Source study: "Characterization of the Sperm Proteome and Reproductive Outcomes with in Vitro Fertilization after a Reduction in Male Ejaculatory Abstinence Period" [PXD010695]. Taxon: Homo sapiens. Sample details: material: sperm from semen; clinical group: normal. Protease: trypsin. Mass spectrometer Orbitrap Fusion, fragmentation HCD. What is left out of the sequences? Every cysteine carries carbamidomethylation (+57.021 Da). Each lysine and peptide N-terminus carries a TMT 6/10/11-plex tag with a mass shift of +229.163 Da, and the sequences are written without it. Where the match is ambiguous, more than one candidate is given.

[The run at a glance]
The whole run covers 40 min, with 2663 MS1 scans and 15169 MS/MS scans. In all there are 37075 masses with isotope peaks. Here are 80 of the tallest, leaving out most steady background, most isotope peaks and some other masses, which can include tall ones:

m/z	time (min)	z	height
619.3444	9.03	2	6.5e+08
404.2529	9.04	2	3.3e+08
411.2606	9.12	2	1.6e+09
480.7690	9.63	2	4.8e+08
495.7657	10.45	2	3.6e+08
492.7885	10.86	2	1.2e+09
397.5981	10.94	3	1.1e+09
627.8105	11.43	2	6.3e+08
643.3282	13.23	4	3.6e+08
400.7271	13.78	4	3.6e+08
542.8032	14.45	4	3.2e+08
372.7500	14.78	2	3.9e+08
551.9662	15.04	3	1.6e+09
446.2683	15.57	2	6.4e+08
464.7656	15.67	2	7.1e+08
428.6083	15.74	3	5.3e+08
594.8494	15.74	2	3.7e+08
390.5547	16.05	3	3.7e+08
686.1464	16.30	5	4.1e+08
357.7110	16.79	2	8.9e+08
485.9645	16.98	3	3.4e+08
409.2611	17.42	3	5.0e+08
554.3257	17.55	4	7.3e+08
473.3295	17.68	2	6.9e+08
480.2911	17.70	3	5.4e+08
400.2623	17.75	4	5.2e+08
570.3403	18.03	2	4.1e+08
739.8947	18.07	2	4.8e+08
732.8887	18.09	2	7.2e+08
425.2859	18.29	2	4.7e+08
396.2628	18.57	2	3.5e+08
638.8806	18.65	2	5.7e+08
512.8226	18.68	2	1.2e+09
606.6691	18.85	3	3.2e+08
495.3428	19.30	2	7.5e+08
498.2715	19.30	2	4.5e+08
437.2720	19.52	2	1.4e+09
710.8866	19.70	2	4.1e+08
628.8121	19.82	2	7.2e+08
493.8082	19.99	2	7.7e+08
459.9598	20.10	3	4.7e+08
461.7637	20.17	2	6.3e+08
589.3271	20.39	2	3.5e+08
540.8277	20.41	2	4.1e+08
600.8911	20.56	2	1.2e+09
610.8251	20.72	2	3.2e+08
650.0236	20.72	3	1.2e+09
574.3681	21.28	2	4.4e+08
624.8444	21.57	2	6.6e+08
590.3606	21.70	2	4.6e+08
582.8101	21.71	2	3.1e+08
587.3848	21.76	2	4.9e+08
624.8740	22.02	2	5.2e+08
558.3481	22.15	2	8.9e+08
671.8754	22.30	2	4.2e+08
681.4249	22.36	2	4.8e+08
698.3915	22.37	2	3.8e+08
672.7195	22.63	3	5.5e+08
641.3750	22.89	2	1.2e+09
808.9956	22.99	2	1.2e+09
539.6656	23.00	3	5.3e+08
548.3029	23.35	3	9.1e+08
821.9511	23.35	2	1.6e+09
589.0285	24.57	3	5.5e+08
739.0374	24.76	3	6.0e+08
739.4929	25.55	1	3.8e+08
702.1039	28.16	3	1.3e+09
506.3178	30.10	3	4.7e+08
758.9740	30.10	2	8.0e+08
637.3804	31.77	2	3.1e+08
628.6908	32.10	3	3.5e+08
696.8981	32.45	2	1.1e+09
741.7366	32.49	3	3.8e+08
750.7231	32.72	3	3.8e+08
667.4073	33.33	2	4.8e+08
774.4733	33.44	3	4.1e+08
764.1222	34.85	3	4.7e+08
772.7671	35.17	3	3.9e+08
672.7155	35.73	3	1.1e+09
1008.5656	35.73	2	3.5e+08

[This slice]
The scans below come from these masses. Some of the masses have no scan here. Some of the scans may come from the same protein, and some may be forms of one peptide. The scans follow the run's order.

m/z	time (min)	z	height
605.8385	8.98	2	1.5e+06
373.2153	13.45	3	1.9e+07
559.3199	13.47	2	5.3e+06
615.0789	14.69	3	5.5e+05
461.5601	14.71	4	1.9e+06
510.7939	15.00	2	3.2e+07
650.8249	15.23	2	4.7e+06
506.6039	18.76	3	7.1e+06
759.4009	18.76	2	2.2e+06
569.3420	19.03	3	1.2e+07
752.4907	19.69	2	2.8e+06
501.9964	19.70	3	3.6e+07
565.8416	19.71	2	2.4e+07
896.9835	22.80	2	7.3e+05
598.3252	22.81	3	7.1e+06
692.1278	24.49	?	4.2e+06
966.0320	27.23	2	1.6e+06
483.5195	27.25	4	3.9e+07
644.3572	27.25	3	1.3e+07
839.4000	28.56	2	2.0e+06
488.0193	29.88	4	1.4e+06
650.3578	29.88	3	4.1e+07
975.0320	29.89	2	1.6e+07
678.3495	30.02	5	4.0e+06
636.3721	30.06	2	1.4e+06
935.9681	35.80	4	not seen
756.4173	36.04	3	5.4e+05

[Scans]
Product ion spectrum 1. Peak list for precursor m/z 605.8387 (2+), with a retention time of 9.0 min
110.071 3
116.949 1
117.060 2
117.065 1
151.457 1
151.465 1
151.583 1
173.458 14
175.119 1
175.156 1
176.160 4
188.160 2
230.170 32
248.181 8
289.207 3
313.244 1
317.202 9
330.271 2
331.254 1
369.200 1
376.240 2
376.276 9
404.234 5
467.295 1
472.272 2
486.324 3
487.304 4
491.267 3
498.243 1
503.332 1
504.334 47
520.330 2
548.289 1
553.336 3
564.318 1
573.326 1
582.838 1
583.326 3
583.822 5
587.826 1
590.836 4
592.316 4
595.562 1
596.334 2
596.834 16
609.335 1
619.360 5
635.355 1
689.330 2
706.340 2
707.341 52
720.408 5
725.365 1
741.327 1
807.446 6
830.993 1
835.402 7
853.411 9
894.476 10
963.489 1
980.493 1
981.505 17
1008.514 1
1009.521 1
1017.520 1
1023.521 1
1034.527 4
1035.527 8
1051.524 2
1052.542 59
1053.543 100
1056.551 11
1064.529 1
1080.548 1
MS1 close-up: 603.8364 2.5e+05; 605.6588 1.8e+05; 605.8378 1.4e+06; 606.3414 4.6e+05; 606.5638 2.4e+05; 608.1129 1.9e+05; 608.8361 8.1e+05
Interpretation: SSSTDQK
Confidence: confident, 99%
Protein: Neurofilament heavy polypeptide (NEFH, P12036)
Matched peaks:
376.276: y1
504.334: y2
619.360: y3
720.408: y4
807.446: y5
894.476: y6
317.202: b1
404.234: b2
491.267: b3
592.316: b4
707.341: b5
835.402: b6
486.324: y2-H2O
487.304: y2-NH3
689.330: b5-H2O
289.207: a1
376.240: a2
564.318: a4
596.834: p-H2O(2+)
230.170: tag ion

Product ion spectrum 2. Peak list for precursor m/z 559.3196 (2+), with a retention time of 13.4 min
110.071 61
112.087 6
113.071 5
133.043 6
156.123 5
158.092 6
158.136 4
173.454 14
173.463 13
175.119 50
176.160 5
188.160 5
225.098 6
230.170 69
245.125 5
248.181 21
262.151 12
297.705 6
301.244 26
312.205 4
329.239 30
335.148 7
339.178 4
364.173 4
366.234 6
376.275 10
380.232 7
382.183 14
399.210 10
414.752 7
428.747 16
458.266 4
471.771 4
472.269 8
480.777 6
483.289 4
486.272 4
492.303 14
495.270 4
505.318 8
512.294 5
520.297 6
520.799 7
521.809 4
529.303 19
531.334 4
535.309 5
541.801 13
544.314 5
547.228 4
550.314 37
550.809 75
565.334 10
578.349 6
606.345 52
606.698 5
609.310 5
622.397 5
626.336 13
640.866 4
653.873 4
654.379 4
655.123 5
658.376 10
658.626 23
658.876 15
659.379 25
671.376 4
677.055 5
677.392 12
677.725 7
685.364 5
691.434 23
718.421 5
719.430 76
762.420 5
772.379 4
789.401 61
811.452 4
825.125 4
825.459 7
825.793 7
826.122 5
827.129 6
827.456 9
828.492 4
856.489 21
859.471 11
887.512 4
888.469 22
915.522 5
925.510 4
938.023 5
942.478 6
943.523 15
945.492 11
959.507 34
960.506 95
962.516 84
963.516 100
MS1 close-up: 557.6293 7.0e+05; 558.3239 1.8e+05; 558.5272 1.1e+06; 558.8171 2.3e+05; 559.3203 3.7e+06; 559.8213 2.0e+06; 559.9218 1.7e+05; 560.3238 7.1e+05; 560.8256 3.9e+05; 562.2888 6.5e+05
Interpretation: VYNIHSR
Confidence: confident, 99%
Protein: Membrane protein BRI3 (BRI3, O95415)
Matched peaks:
175.119: y1
262.151: y2
399.210: y3
512.294: y4
626.336: y5
789.401: y6
329.239: b1
492.303: b2
606.345: b3
719.430: b4
856.489: b5
428.747: b5(2+)
943.523: b6
472.269: b6(2+)
158.092: y1-NH3
245.125: y2-NH3
382.183: y3-NH3
495.270: y4-NH3
609.310: y5-NH3
772.379: y6-NH3
925.510: b6-H2O
301.244: a1
578.349: a3
691.434: a4
828.492: a5
915.522: a6
550.314: p-H2O(2+)
550.809: p-NH3(2+)
225.098: internal HS
110.071: immonium H
112.087: immonium R-NH3
230.170: tag ion

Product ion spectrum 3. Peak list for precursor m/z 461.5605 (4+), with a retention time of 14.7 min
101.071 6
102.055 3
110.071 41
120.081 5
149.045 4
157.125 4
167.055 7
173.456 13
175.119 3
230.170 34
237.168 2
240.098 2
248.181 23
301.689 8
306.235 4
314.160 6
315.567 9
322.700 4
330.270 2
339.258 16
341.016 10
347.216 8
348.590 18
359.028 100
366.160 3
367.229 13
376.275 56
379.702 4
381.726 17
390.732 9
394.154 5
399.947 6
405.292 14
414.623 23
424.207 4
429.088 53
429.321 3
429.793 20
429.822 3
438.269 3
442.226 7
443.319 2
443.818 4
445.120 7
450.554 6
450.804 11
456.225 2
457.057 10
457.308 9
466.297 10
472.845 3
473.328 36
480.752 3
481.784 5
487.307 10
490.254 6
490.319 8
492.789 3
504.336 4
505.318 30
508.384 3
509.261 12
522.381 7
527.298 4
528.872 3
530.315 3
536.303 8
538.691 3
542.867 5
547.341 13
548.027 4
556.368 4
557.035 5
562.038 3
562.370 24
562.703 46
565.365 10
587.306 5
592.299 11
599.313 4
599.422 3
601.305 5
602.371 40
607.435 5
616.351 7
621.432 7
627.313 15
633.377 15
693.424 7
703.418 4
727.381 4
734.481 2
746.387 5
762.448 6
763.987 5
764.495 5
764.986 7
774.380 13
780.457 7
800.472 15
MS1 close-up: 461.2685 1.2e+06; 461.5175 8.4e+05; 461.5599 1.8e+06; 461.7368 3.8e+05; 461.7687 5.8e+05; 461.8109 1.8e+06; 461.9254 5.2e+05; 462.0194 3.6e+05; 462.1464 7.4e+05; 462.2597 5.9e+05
Interpretation: KKVPTPEK
Confidence: confident, 99%
Protein: Neurofilament heavy polypeptide (NEFH, P12036)
Matched peaks:
376.275: y1
505.318: y2
602.371: y3
301.689: y3(2+)
703.418: y4
800.472: y5
472.845: b2(2+)
315.567: b2(3+)
522.381: b3(2+)
348.590: b3(3+)
621.432: b5(2+)
414.623: b5(3+)
734.481: b7(2+)
487.307: y2-H2O
457.057: p-H2O(4+)
457.308: p-NH3(4+)
102.055: immonium E
230.170: tag ion
Probably mixed in: HVVQSISTQQEK [z=4] - b2 466.297, b3 565.365, y3 633.377, b4 693.424, b5 780.457

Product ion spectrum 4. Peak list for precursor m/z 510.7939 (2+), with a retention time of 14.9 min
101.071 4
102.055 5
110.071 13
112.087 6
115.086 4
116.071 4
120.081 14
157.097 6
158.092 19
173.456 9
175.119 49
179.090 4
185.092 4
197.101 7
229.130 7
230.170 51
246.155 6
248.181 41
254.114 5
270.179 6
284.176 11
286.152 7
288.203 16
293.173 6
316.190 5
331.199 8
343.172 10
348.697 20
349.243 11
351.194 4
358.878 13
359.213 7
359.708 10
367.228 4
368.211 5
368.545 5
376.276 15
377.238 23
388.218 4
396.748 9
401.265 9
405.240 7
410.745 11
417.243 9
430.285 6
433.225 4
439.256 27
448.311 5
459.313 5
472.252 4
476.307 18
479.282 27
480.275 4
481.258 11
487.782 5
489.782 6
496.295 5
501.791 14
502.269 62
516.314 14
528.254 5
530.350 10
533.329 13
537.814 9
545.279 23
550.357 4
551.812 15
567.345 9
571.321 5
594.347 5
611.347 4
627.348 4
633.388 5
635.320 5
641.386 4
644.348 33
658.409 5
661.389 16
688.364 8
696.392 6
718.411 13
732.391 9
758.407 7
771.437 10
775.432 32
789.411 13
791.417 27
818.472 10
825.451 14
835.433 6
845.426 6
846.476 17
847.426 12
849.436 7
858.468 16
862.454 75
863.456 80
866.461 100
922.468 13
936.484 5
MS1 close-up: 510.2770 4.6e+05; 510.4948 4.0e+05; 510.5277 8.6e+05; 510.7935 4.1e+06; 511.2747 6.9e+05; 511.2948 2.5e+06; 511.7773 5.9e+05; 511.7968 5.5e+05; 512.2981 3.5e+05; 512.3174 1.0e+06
Interpretation: FVGQGGAR
Confidence: confident, 99%
Protein: Uromodulin (UMOD, P07911)
Matched peaks:
175.119: y1
246.155: y2
545.279: y6
644.348: y7
377.238: b1
476.307: b2
533.329: b3
661.389: b4
718.411: b5
775.432: b6
846.476: b7
158.092: y1-NH3
229.130: y2-NH3
286.152: y3-NH3
343.172: y4-NH3
528.254: y6-NH3
758.407: b6-NH3
349.243: a1
448.311: a2
633.388: a4
818.472: a7
501.791: p-H2O(2+)
101.071: immonium Q
112.087: immonium R-NH3
120.081: immonium F
230.170: tag ion

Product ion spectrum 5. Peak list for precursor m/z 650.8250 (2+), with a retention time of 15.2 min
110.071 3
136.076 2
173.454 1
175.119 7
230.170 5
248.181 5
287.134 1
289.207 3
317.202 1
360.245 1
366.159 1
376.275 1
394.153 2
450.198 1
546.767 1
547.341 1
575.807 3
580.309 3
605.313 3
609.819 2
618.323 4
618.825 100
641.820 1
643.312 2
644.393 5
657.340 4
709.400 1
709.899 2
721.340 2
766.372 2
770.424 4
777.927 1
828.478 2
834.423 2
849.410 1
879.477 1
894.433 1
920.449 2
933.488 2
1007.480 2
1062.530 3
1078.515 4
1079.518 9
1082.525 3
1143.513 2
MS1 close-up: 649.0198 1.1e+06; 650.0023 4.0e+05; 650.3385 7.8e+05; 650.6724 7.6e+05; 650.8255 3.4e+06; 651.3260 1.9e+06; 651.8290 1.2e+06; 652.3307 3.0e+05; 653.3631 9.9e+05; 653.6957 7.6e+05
Interpretation: SAM(ox)GELYER
Confidence: probable, 90%
Protein: Neurofilament heavy polypeptide (NEFH, P12036)
Matched peaks:
175.119: y1
580.309: y4
766.372: y6
317.202: b1
721.340: b5
834.423: b6
287.134: y2-NH3
450.198: y3-NH3
849.410: y7-CH4SO
920.449: y8-CH4SO
657.340: b5-CH4SO
770.424: b6-CH4SO
933.488: b7-CH4SO
1062.530: b8-CH4SO
289.207: a1
360.245: a2
618.825: p-CH4SO(2+)
641.820: p-H2O(2+)
136.076: immonium Y
230.170: tag ion

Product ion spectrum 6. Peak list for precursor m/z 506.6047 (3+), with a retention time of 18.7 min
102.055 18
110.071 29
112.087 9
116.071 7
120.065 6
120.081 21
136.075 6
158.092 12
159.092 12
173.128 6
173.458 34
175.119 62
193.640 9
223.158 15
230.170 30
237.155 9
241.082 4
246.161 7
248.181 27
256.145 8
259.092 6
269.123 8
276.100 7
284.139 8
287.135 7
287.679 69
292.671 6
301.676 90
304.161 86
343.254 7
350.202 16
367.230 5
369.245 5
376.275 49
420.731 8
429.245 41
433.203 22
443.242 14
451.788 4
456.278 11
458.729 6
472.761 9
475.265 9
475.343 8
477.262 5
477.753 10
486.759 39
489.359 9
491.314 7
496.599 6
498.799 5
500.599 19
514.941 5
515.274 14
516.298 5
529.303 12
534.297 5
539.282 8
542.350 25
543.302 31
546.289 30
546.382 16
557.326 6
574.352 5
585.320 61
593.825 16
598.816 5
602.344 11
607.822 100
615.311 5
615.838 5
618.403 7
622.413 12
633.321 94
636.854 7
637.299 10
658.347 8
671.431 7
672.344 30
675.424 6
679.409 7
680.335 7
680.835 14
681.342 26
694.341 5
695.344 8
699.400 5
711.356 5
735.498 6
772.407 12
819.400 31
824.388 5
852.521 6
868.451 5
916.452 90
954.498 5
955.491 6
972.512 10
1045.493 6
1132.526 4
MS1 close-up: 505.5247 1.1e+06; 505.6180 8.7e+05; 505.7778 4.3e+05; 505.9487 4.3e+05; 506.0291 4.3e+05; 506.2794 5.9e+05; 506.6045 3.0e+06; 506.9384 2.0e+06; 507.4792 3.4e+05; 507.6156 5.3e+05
Interpretation: RSEPWSLEER
Confidence: confident, 99%
Protein: Mitochondria-eating protein (SPATA18, Q8TC71)
Matched peaks:
175.119: y1
304.161: y2
433.203: y3
546.289: y4
633.321: y5
819.400: y6
916.452: y7
458.729: y7(2+)
1045.493: y8
1132.526: y9
193.640: b1(2+)
237.155: b2(2+)
602.344: b3
301.676: b3(2+)
699.400: b4
350.202: b4(2+)
443.242: b5(2+)
972.512: b6
486.759: b6(2+)
543.302: b7(2+)
607.822: b8(2+)
672.344: b9(2+)
158.092: y1-NH3
287.135: y2-NH3
615.311: y5-H2O
456.278: b2-NH3
585.320: b3-NH3
292.671: b3-H2O(2+)
868.451: b5-NH3
954.498: b6-H2O
955.491: b6-NH3
477.753: b6-H2O(2+)
534.297: b7-H2O(2+)
598.816: b8-H2O(2+)
574.352: a3
500.599: p-H2O(3+)
241.082: internal EE-H2O
256.145: internal PW-CO
259.092: internal EE
284.139: internal PW
102.055: immonium E
112.087: immonium R-NH3
159.092: immonium W
230.170: tag ion

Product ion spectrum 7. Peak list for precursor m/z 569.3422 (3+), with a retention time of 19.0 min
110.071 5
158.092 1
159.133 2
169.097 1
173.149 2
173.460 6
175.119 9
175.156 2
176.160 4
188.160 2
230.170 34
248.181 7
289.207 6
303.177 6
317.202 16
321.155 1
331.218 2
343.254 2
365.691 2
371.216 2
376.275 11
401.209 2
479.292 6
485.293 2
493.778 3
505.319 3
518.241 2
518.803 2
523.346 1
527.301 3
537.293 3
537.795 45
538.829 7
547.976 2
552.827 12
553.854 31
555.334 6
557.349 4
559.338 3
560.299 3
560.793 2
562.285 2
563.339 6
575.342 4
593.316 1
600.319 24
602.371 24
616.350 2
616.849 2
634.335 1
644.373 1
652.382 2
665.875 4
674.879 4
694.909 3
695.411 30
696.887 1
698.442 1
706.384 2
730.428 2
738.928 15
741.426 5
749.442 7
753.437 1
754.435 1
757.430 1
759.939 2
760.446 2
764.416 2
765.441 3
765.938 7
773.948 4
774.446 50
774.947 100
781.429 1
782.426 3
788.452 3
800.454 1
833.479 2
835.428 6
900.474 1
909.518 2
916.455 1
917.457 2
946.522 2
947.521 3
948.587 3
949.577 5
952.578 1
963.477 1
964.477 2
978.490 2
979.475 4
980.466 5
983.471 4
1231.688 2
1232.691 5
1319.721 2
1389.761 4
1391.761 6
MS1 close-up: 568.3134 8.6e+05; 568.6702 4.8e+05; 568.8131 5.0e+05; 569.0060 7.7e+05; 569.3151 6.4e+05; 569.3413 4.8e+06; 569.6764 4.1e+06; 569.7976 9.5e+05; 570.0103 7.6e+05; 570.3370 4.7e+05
Interpretation: SPADKFPEK
Confidence: confident, 99%
Protein: Neurofilament heavy polypeptide (NEFH, P12036)
Matched peaks:
376.275: y1
505.319: y2
602.371: y3
749.442: y4
553.854: y5(2+)
695.411: y8(2+)
317.202: b1
485.293: b3
600.319: b4
479.292: b5(2+)
552.827: b6(2+)
665.875: b8(2+)
289.207: a1
563.339: p-H2O(3+)
788.452: internal PADKF
230.170: tag ion

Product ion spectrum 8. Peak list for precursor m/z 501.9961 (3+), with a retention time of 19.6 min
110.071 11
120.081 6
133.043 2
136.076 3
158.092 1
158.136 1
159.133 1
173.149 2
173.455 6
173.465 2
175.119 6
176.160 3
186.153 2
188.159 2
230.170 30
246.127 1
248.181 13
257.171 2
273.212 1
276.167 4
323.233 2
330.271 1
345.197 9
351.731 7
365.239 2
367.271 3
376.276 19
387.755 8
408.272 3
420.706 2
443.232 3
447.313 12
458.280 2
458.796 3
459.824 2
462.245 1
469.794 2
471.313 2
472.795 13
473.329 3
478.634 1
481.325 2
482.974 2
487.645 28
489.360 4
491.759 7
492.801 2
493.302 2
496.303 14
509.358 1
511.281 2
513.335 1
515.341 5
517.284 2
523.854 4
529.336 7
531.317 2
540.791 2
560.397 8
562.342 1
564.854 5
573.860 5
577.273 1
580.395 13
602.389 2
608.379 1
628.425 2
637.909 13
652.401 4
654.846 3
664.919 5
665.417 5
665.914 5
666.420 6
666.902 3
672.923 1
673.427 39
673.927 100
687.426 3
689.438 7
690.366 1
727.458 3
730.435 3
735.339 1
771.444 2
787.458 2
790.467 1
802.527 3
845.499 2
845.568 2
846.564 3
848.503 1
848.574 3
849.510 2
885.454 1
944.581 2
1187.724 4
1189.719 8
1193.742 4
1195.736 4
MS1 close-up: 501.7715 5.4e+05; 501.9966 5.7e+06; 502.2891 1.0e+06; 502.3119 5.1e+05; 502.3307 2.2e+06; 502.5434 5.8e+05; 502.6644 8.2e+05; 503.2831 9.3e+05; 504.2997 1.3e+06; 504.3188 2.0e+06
Interpretation: DIKEIAK
Confidence: probable, 85%
Could also be: KDLEIAK (unlikely, 15%)
Protein: Adenosine kinase (ADK, P55263)
Matched peaks (top candidate):
376.276: y1
447.313: y2
560.397: y3
689.438: y4
523.854: y5(2+)
580.395: y6(2+)
345.197: b1
458.280: b2
408.272: b3(2+)
944.581: b4
472.795: b4(2+)
529.336: b5(2+)
564.854: b6(2+)
515.341: y5-NH3(2+)
230.170: tag ion

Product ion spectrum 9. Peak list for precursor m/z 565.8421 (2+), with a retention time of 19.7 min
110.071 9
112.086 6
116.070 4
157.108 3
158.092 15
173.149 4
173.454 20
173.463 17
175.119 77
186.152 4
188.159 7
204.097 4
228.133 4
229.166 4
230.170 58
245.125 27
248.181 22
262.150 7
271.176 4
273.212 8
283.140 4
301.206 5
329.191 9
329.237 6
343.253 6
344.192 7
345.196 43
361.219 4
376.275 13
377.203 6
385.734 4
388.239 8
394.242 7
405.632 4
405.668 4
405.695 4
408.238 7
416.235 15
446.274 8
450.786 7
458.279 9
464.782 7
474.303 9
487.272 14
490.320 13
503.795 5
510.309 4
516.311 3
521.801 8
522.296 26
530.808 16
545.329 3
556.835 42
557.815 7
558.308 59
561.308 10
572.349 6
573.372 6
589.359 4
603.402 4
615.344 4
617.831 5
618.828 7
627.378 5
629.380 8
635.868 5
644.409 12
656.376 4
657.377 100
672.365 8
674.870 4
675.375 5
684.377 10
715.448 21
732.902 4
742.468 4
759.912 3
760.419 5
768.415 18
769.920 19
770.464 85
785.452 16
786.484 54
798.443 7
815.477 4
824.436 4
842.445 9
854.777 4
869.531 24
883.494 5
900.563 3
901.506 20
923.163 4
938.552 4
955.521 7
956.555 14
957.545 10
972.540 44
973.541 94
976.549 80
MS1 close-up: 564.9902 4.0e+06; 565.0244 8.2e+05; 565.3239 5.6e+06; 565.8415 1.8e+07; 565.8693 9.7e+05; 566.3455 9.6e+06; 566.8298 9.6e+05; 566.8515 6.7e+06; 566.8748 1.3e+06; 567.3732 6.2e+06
Interpretation: DAAAVLVSR
Confidence: confident, 99%
Protein: Tubulin-specific chaperone D (TBCD, Q9BTW9)
Matched peaks:
175.119: y1
262.150: y2
361.219: y3
474.303: y4
573.372: y5
644.409: y6
715.448: y7
786.484: y8
345.196: b1
416.235: b2
487.272: b3
558.308: b4
657.377: b5
770.464: b6
869.531: b7
956.555: b8
157.108: y1-H2O
158.092: y1-NH3
245.125: y2-NH3
344.192: y3-NH3
627.378: y6-NH3
938.552: b8-H2O
388.239: a2
629.380: a5
742.468: a6
556.835: p-H2O(2+)
112.086: immonium R-NH3
230.170: tag ion
Probably mixed in: DLPESALR [z=2] - y4 446.274, b2 458.279, y6 672.365, b4 684.377, y7 785.452, b6 842.445

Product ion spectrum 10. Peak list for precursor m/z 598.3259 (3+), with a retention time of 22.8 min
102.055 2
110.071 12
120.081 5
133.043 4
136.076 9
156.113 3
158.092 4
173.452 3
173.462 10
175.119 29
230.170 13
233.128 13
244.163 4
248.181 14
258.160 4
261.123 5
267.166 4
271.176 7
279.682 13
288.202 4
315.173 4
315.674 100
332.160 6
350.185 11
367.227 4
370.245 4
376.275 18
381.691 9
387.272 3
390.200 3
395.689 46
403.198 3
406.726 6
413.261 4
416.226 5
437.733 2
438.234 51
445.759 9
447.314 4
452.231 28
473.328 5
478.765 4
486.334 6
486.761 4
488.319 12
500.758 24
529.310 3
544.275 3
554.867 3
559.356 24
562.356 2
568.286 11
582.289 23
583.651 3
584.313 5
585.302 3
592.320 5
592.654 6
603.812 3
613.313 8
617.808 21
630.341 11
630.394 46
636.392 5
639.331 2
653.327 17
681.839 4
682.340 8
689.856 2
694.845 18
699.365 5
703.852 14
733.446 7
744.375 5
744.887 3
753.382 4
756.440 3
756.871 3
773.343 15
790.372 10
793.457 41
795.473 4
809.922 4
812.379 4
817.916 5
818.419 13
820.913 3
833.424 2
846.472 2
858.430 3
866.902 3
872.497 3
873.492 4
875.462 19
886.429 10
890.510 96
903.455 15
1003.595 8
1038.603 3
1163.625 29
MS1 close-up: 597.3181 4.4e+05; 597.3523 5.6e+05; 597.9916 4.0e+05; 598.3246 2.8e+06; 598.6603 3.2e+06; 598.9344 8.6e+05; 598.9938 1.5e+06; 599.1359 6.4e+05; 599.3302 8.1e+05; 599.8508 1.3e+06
Interpretation: REDCLPYAATVLR
Confidence: confident, 99%
Protein: Tubulin-specific chaperone D (TBCD, Q9BTW9)
Matched peaks:
175.119: y1
288.202: y2
387.272: y3
488.319: y4
559.356: y5
630.394: y6
793.457: y7
890.510: y8
445.759: y8(2+)
1003.595: y9
1163.625: y10
258.160: b2(2+)
630.341: b3
315.674: b3(2+)
790.372: b4
395.689: b4(2+)
903.455: b5
452.231: b5(2+)
500.758: b6(2+)
582.289: b7(2+)
617.808: b8(2+)
653.327: b9(2+)
703.852: b10(2+)
753.382: b11(2+)
809.922: b12(2+)
158.092: y1-NH3
271.176: y2-NH3
370.245: y3-NH3
872.497: y8-H2O
613.313: b3-NH3
773.343: b4-NH3
886.429: b5-NH3
694.845: b10-H2O(2+)
744.375: b11-H2O(2+)
875.462: a5
592.320: p-H2O(3+)
592.654: p-NH3(3+)
233.128: internal PY-CO
261.123: internal PY
332.160: internal PYA
403.198: internal PYAA
102.055: immonium E
133.043: immonium C(cam)
136.076: immonium Y
230.170: tag ion

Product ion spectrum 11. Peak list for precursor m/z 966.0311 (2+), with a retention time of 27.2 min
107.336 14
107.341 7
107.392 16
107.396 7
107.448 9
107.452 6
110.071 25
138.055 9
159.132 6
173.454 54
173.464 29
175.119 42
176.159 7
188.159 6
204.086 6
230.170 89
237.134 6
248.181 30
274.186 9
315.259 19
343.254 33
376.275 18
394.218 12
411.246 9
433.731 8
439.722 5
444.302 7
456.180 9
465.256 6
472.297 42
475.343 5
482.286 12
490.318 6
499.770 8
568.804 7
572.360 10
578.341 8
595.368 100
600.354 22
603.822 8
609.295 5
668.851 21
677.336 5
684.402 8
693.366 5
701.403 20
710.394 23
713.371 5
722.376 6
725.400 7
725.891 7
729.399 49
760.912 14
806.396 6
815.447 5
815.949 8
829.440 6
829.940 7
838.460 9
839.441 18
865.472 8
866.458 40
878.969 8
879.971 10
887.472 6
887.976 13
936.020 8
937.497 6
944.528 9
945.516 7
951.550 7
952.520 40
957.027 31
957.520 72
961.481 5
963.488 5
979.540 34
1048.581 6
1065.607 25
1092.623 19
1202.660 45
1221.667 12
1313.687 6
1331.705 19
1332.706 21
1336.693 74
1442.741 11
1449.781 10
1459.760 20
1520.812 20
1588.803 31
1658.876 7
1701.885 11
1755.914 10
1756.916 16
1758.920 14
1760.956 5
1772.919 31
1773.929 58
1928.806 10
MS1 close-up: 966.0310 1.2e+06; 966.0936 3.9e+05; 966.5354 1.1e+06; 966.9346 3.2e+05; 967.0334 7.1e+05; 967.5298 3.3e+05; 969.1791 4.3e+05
Interpretation: LEQEHLLEDIAHVR
Confidence: confident, 99%
Protein: Neurofilament heavy polypeptide (NEFH, P12036)
Matched peaks:
175.119: y1
274.186: y2
411.246: y3
482.286: y4
595.368: y5
710.394: y6
839.441: y7
952.520: y8
1065.607: y9
1202.660: y10
1331.705: y11
1459.760: y12
1588.803: y13
343.254: b1
472.297: b2
600.354: b3
729.399: b4
866.458: b5
979.540: b6
1092.623: b7
1221.667: b8
1336.693: b9
668.851: b9(2+)
1449.781: b10
725.400: b10(2+)
1520.812: b11
760.912: b11(2+)
829.440: b12(2+)
878.969: b13(2+)
394.218: y3-NH3
465.256: y4-NH3
578.341: y5-NH3
693.366: y6-NH3
1048.581: y9-NH3
1313.687: y11-H2O
1442.741: y12-NH3
315.259: a1
444.302: a2
572.360: a3
701.403: a4
838.460: a5
951.550: a6
957.027: p-H2O(2+)
957.520: p-NH3(2+)
237.134: internal HV
110.071: immonium H
230.170: tag ion
829.940: b12(2+) M+1
1332.706: y11 M+1

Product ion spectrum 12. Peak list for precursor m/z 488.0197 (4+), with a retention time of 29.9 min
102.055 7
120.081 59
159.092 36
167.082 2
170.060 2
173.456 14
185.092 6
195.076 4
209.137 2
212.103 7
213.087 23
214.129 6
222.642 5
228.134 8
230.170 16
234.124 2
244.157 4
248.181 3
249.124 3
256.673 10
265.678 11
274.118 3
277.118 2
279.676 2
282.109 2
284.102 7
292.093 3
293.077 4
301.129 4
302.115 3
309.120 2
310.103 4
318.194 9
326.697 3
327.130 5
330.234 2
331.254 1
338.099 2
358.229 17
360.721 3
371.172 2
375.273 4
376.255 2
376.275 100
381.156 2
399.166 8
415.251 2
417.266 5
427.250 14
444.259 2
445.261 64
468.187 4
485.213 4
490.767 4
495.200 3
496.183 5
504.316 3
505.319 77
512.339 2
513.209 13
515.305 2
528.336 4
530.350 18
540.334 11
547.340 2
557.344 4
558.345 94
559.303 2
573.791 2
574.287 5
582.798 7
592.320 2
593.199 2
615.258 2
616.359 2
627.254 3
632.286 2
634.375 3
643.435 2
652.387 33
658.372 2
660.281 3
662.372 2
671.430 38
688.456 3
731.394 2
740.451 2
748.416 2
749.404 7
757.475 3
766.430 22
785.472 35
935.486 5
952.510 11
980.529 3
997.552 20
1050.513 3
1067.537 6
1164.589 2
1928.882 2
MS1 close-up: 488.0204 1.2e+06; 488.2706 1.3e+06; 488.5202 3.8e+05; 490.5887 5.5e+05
Interpretation: QSIINPDWNFEK
Confidence: confident, 99%
Protein: Vesicle-fusing ATPase (NSF, P46459)
Matched peaks:
376.275: y1
505.319: y2
652.387: y3
326.697: y3(2+)
766.430: y4
952.510: y5
1067.537: y6
1164.589: y7
582.798: y7(2+)
358.229: b1
445.261: b2
558.345: b3
671.430: b4
785.472: b5
997.552: b7
244.157: y2-H2O(2+)
634.375: y3-H2O
748.416: y4-H2O
749.404: y4-NH3
935.486: y5-NH3
1050.513: y6-NH3
573.791: y7-H2O(2+)
574.287: y7-NH3(2+)
427.250: b2-H2O
540.334: b3-H2O
980.529: b7-NH3
330.234: a1
417.266: a2
530.350: a3
643.435: a4
757.475: a5
185.092: internal PD-CO
212.103: internal NP
213.087: internal PD
228.134: internal IN
249.124: internal FE-CO
274.118: internal DW-CO
277.118: internal FE
301.129: internal WN
302.115: internal DW
327.130: internal NPD
399.166: internal PDW
513.209: internal NPDW
660.281: internal PDWNF
102.055: immonium E
120.081: immonium F
159.092: immonium W
230.170: tag ion

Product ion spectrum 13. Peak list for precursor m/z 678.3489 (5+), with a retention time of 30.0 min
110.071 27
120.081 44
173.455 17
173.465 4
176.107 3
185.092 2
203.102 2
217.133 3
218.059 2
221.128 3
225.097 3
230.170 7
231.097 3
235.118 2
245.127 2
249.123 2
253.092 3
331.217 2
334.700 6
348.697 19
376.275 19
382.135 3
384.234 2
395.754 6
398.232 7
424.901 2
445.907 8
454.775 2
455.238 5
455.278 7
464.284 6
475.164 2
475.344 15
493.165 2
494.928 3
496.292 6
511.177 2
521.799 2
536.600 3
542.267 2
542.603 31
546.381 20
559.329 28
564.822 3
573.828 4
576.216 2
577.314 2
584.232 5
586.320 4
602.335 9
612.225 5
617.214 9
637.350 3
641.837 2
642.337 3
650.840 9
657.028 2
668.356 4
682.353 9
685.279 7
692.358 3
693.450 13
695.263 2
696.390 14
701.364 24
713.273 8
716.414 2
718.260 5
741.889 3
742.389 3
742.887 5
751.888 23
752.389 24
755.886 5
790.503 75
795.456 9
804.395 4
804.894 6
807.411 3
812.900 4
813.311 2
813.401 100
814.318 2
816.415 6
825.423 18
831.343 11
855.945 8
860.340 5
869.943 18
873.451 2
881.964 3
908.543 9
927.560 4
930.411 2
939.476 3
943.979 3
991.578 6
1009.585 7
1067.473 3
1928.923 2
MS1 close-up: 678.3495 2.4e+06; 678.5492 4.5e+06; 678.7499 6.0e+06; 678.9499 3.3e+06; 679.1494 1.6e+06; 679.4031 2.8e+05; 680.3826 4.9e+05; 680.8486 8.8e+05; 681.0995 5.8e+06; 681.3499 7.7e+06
Interpretation: TLDHVLTHGCFDIFTTEEDHPFAVK
Confidence: confident, 99%
Protein: Tubulin-specific chaperone D (TBCD, Q9BTW9)
Matched peaks:
376.275: y1
475.344: y2
546.381: y3
693.450: y4
790.503: y5
395.754: y5(2+)
927.560: y6
464.284: y6(2+)
521.799: y7(2+)
586.320: y8(2+)
650.840: y9(2+)
701.364: y10(2+)
751.888: y11(2+)
825.423: y12(2+)
881.964: y13(2+)
939.476: y14(2+)
331.217: b1
559.329: b3
696.390: b4
348.697: b4(2+)
795.456: b5
398.232: b5(2+)
908.543: b6
454.775: b6(2+)
1009.585: b7
573.828: b8(2+)
602.335: b9(2+)
682.353: b10(2+)
455.238: b10(3+)
755.886: b11(2+)
813.401: b12(2+)
542.603: b12(3+)
869.943: b13(2+)
577.314: y8-H2O(2+)
641.837: y9-H2O(2+)
692.358: y10-H2O(2+)
742.887: y11-H2O(2+)
816.415: y12-H2O(2+)
873.451: y13-NH3(2+)
991.578: b7-H2O
496.292: b7-H2O(2+)
564.822: b8-H2O(2+)
804.395: b12-H2O(2+)
185.092: internal TT-H2O
203.102: internal TT
217.133: internal PF-CO
218.059: internal GC
221.128: internal FT-CO
225.097: internal DH-CO
231.097: internal TE
235.118: internal HP
245.127: internal PF
249.123: internal FT
253.092: internal DH
382.135: internal EDH
475.164: internal TEED
511.177: internal EEDH
110.071: immonium H
120.081: immonium F
230.170: tag ion
642.337: y9-H2O(2+) M+1
752.389: y11(2+) M+1
804.894: b12-H2O(2+) M+1

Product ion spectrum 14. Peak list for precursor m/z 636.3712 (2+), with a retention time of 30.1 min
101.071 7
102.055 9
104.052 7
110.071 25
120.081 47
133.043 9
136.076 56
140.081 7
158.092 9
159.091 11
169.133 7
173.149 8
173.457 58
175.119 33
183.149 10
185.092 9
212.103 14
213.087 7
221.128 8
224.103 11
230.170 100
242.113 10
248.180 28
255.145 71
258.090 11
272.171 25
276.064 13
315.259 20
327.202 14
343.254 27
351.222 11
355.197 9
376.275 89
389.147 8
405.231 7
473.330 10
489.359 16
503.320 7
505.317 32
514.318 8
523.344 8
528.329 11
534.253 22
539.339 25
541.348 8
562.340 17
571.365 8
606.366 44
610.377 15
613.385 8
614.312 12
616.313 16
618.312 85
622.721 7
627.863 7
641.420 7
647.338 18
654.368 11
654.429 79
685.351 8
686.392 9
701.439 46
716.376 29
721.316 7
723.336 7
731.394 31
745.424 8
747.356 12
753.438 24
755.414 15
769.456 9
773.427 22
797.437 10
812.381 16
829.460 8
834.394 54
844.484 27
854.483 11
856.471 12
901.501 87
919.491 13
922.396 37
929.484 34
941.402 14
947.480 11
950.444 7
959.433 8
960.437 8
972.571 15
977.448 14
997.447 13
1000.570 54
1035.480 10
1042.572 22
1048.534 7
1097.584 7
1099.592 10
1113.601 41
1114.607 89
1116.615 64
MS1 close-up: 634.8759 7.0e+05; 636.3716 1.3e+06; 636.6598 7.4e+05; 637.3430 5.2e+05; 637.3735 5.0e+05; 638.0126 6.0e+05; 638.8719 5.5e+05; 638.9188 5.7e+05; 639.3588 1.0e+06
Interpretation: LCDLLGVPR
Confidence: confident, 99%
Protein: Tubulin-specific chaperone D (TBCD, Q9BTW9)
Matched peaks:
175.119: y1
272.171: y2
541.348: y5
654.429: y6
769.456: y7
929.484: y8
343.254: b1
618.312: b3
731.394: b4
844.484: b5
901.501: b6
1000.570: b7
158.092: y1-NH3
255.145: y2-NH3
315.259: a1
972.571: a7
627.863: p-NH3(2+)
389.147: internal CDL
133.043: immonium C(cam)
230.170: tag ion

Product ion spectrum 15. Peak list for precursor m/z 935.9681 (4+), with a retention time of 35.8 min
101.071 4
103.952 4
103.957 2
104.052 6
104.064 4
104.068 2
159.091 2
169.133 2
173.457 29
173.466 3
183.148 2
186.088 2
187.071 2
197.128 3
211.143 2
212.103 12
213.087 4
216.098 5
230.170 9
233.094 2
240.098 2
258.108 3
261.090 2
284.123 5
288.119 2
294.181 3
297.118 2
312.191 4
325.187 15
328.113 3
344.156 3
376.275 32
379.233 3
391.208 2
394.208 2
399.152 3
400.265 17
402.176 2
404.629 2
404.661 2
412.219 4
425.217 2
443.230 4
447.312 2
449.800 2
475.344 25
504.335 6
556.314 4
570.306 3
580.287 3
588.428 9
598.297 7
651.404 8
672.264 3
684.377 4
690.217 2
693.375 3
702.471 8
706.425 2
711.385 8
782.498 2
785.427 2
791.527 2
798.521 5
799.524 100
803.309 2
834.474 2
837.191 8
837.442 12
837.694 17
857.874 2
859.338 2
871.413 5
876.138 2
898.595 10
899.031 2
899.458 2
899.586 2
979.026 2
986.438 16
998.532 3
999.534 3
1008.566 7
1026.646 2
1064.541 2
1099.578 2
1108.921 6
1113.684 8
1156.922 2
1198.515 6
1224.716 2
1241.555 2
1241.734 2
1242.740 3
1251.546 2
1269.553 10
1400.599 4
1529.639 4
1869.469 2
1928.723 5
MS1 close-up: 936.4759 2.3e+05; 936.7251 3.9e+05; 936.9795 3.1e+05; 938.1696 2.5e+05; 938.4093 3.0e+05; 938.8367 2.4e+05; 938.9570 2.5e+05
Interpretation: none found

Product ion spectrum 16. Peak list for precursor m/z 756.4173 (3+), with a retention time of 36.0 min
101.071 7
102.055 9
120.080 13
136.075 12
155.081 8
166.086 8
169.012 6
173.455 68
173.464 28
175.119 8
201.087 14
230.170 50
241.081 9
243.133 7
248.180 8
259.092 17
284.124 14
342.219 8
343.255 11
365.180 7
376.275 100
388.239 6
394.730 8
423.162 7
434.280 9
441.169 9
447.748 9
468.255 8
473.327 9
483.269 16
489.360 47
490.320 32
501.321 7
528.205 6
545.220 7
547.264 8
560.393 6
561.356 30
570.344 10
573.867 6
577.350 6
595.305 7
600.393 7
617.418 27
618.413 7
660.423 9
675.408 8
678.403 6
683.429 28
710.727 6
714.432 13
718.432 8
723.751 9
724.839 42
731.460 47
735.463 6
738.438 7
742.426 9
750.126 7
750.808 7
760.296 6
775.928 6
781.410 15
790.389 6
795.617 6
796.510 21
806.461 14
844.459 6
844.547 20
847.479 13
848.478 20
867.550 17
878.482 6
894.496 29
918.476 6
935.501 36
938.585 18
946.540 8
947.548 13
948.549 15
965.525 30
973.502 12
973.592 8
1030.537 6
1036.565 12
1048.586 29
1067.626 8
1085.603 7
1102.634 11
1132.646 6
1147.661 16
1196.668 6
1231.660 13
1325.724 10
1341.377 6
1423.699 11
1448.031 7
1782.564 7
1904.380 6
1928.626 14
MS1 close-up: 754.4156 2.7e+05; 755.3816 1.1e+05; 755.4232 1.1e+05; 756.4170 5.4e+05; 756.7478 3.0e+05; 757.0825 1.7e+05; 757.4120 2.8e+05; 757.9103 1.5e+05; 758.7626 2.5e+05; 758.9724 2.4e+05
Interpretation: SAIS(ph)LLAAEEEINQLK
Confidence: confident, 99%
Protein: Mitochondria-eating protein (SPATA18, Q8TC71)
Matched peaks:
376.275: y1
489.360: y2
617.418: y3
731.460: y4
844.547: y5
973.592: y6
1102.634: y7
1231.660: y8
388.239: b2
501.321: b3
781.410: b5
894.496: b6
965.525: b7
1036.565: b8
1423.699: b11
600.393: y3-NH3
714.432: y4-NH3
1085.603: y7-NH3
570.344: b4-H3PO4
683.429: b5-H3PO4
796.510: b6-H3PO4
867.550: b7-H3PO4
938.585: b8-H3PO4
1067.626: b9-H3PO4
1196.668: b10-H3PO4
1325.724: b11-H3PO4
473.327: a3
723.751: p-H3PO4(3+)
101.071: immonium Q
102.055: immonium E
230.170: tag ion

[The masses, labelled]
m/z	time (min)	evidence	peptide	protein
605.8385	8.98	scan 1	SSSTDQK	NEFH
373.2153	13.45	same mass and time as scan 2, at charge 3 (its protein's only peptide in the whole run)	VYNIHSR	BRI3 (rests on one peptide)
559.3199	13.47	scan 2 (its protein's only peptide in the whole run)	VYNIHSR	BRI3 (rests on one peptide)
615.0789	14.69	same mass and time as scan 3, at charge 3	KKVPTPEK	NEFH
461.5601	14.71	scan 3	KKVPTPEK	NEFH
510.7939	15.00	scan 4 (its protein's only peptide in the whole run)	FVGQGGAR	UMOD (rests on one peptide)
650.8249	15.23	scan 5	SAM(ox)GELYER	NEFH
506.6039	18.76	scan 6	RSEPWSLEER	SPATA18
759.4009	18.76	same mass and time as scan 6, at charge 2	RSEPWSLEER	SPATA18
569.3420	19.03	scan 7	SPADKFPEK	NEFH
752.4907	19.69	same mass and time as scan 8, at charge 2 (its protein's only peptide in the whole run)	DIKEIAK	ADK (rests on one peptide)
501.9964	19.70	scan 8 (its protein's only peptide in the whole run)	DIKEIAK	ADK (rests on one peptide)
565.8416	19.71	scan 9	DAAAVLVSR	TBCD
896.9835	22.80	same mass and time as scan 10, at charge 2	REDCLPYAATVLR	TBCD
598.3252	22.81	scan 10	REDCLPYAATVLR	TBCD
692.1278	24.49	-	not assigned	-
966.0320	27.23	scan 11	LEQEHLLEDIAHVR	NEFH
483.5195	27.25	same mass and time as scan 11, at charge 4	LEQEHLLEDIAHVR	NEFH
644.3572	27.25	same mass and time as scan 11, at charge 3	LEQEHLLEDIAHVR	NEFH
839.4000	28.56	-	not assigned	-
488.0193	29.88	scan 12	QSIINPDWNFEK	NSF
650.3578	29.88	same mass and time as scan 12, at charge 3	QSIINPDWNFEK	NSF
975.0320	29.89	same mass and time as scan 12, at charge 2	QSIINPDWNFEK	NSF
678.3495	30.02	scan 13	TLDHVLTHGCFDIFTTEEDHPFAVK	TBCD
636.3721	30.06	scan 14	LCDLLGVPR	TBCD
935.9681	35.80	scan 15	not assigned	-
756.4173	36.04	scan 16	SAIS(ph)LLAAEEEINQLK	SPATA18

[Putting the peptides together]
- Scans 1, 3, 5, 7 and 11: 5 peptides of Neurofilament heavy polypeptide (NEFH, P12036). These scans cover residues 140-148, 169-182, 776-784, 901-908 and 997-1003 of its 1020 residues.
- Scans 6 and 16: 2 peptides of Mitochondria-eating protein (SPATA18, Q8TC71). These scans cover residues 156-171 and 197-206 of its 538 residues.
- Scans 9, 10, 13 and 14: 4 peptides of Tubulin-specific chaperone D (TBCD, Q9BTW9). These scans cover residues 205-213, 266-278, 1046-1070 and 1174-1182 of its 1192 residues.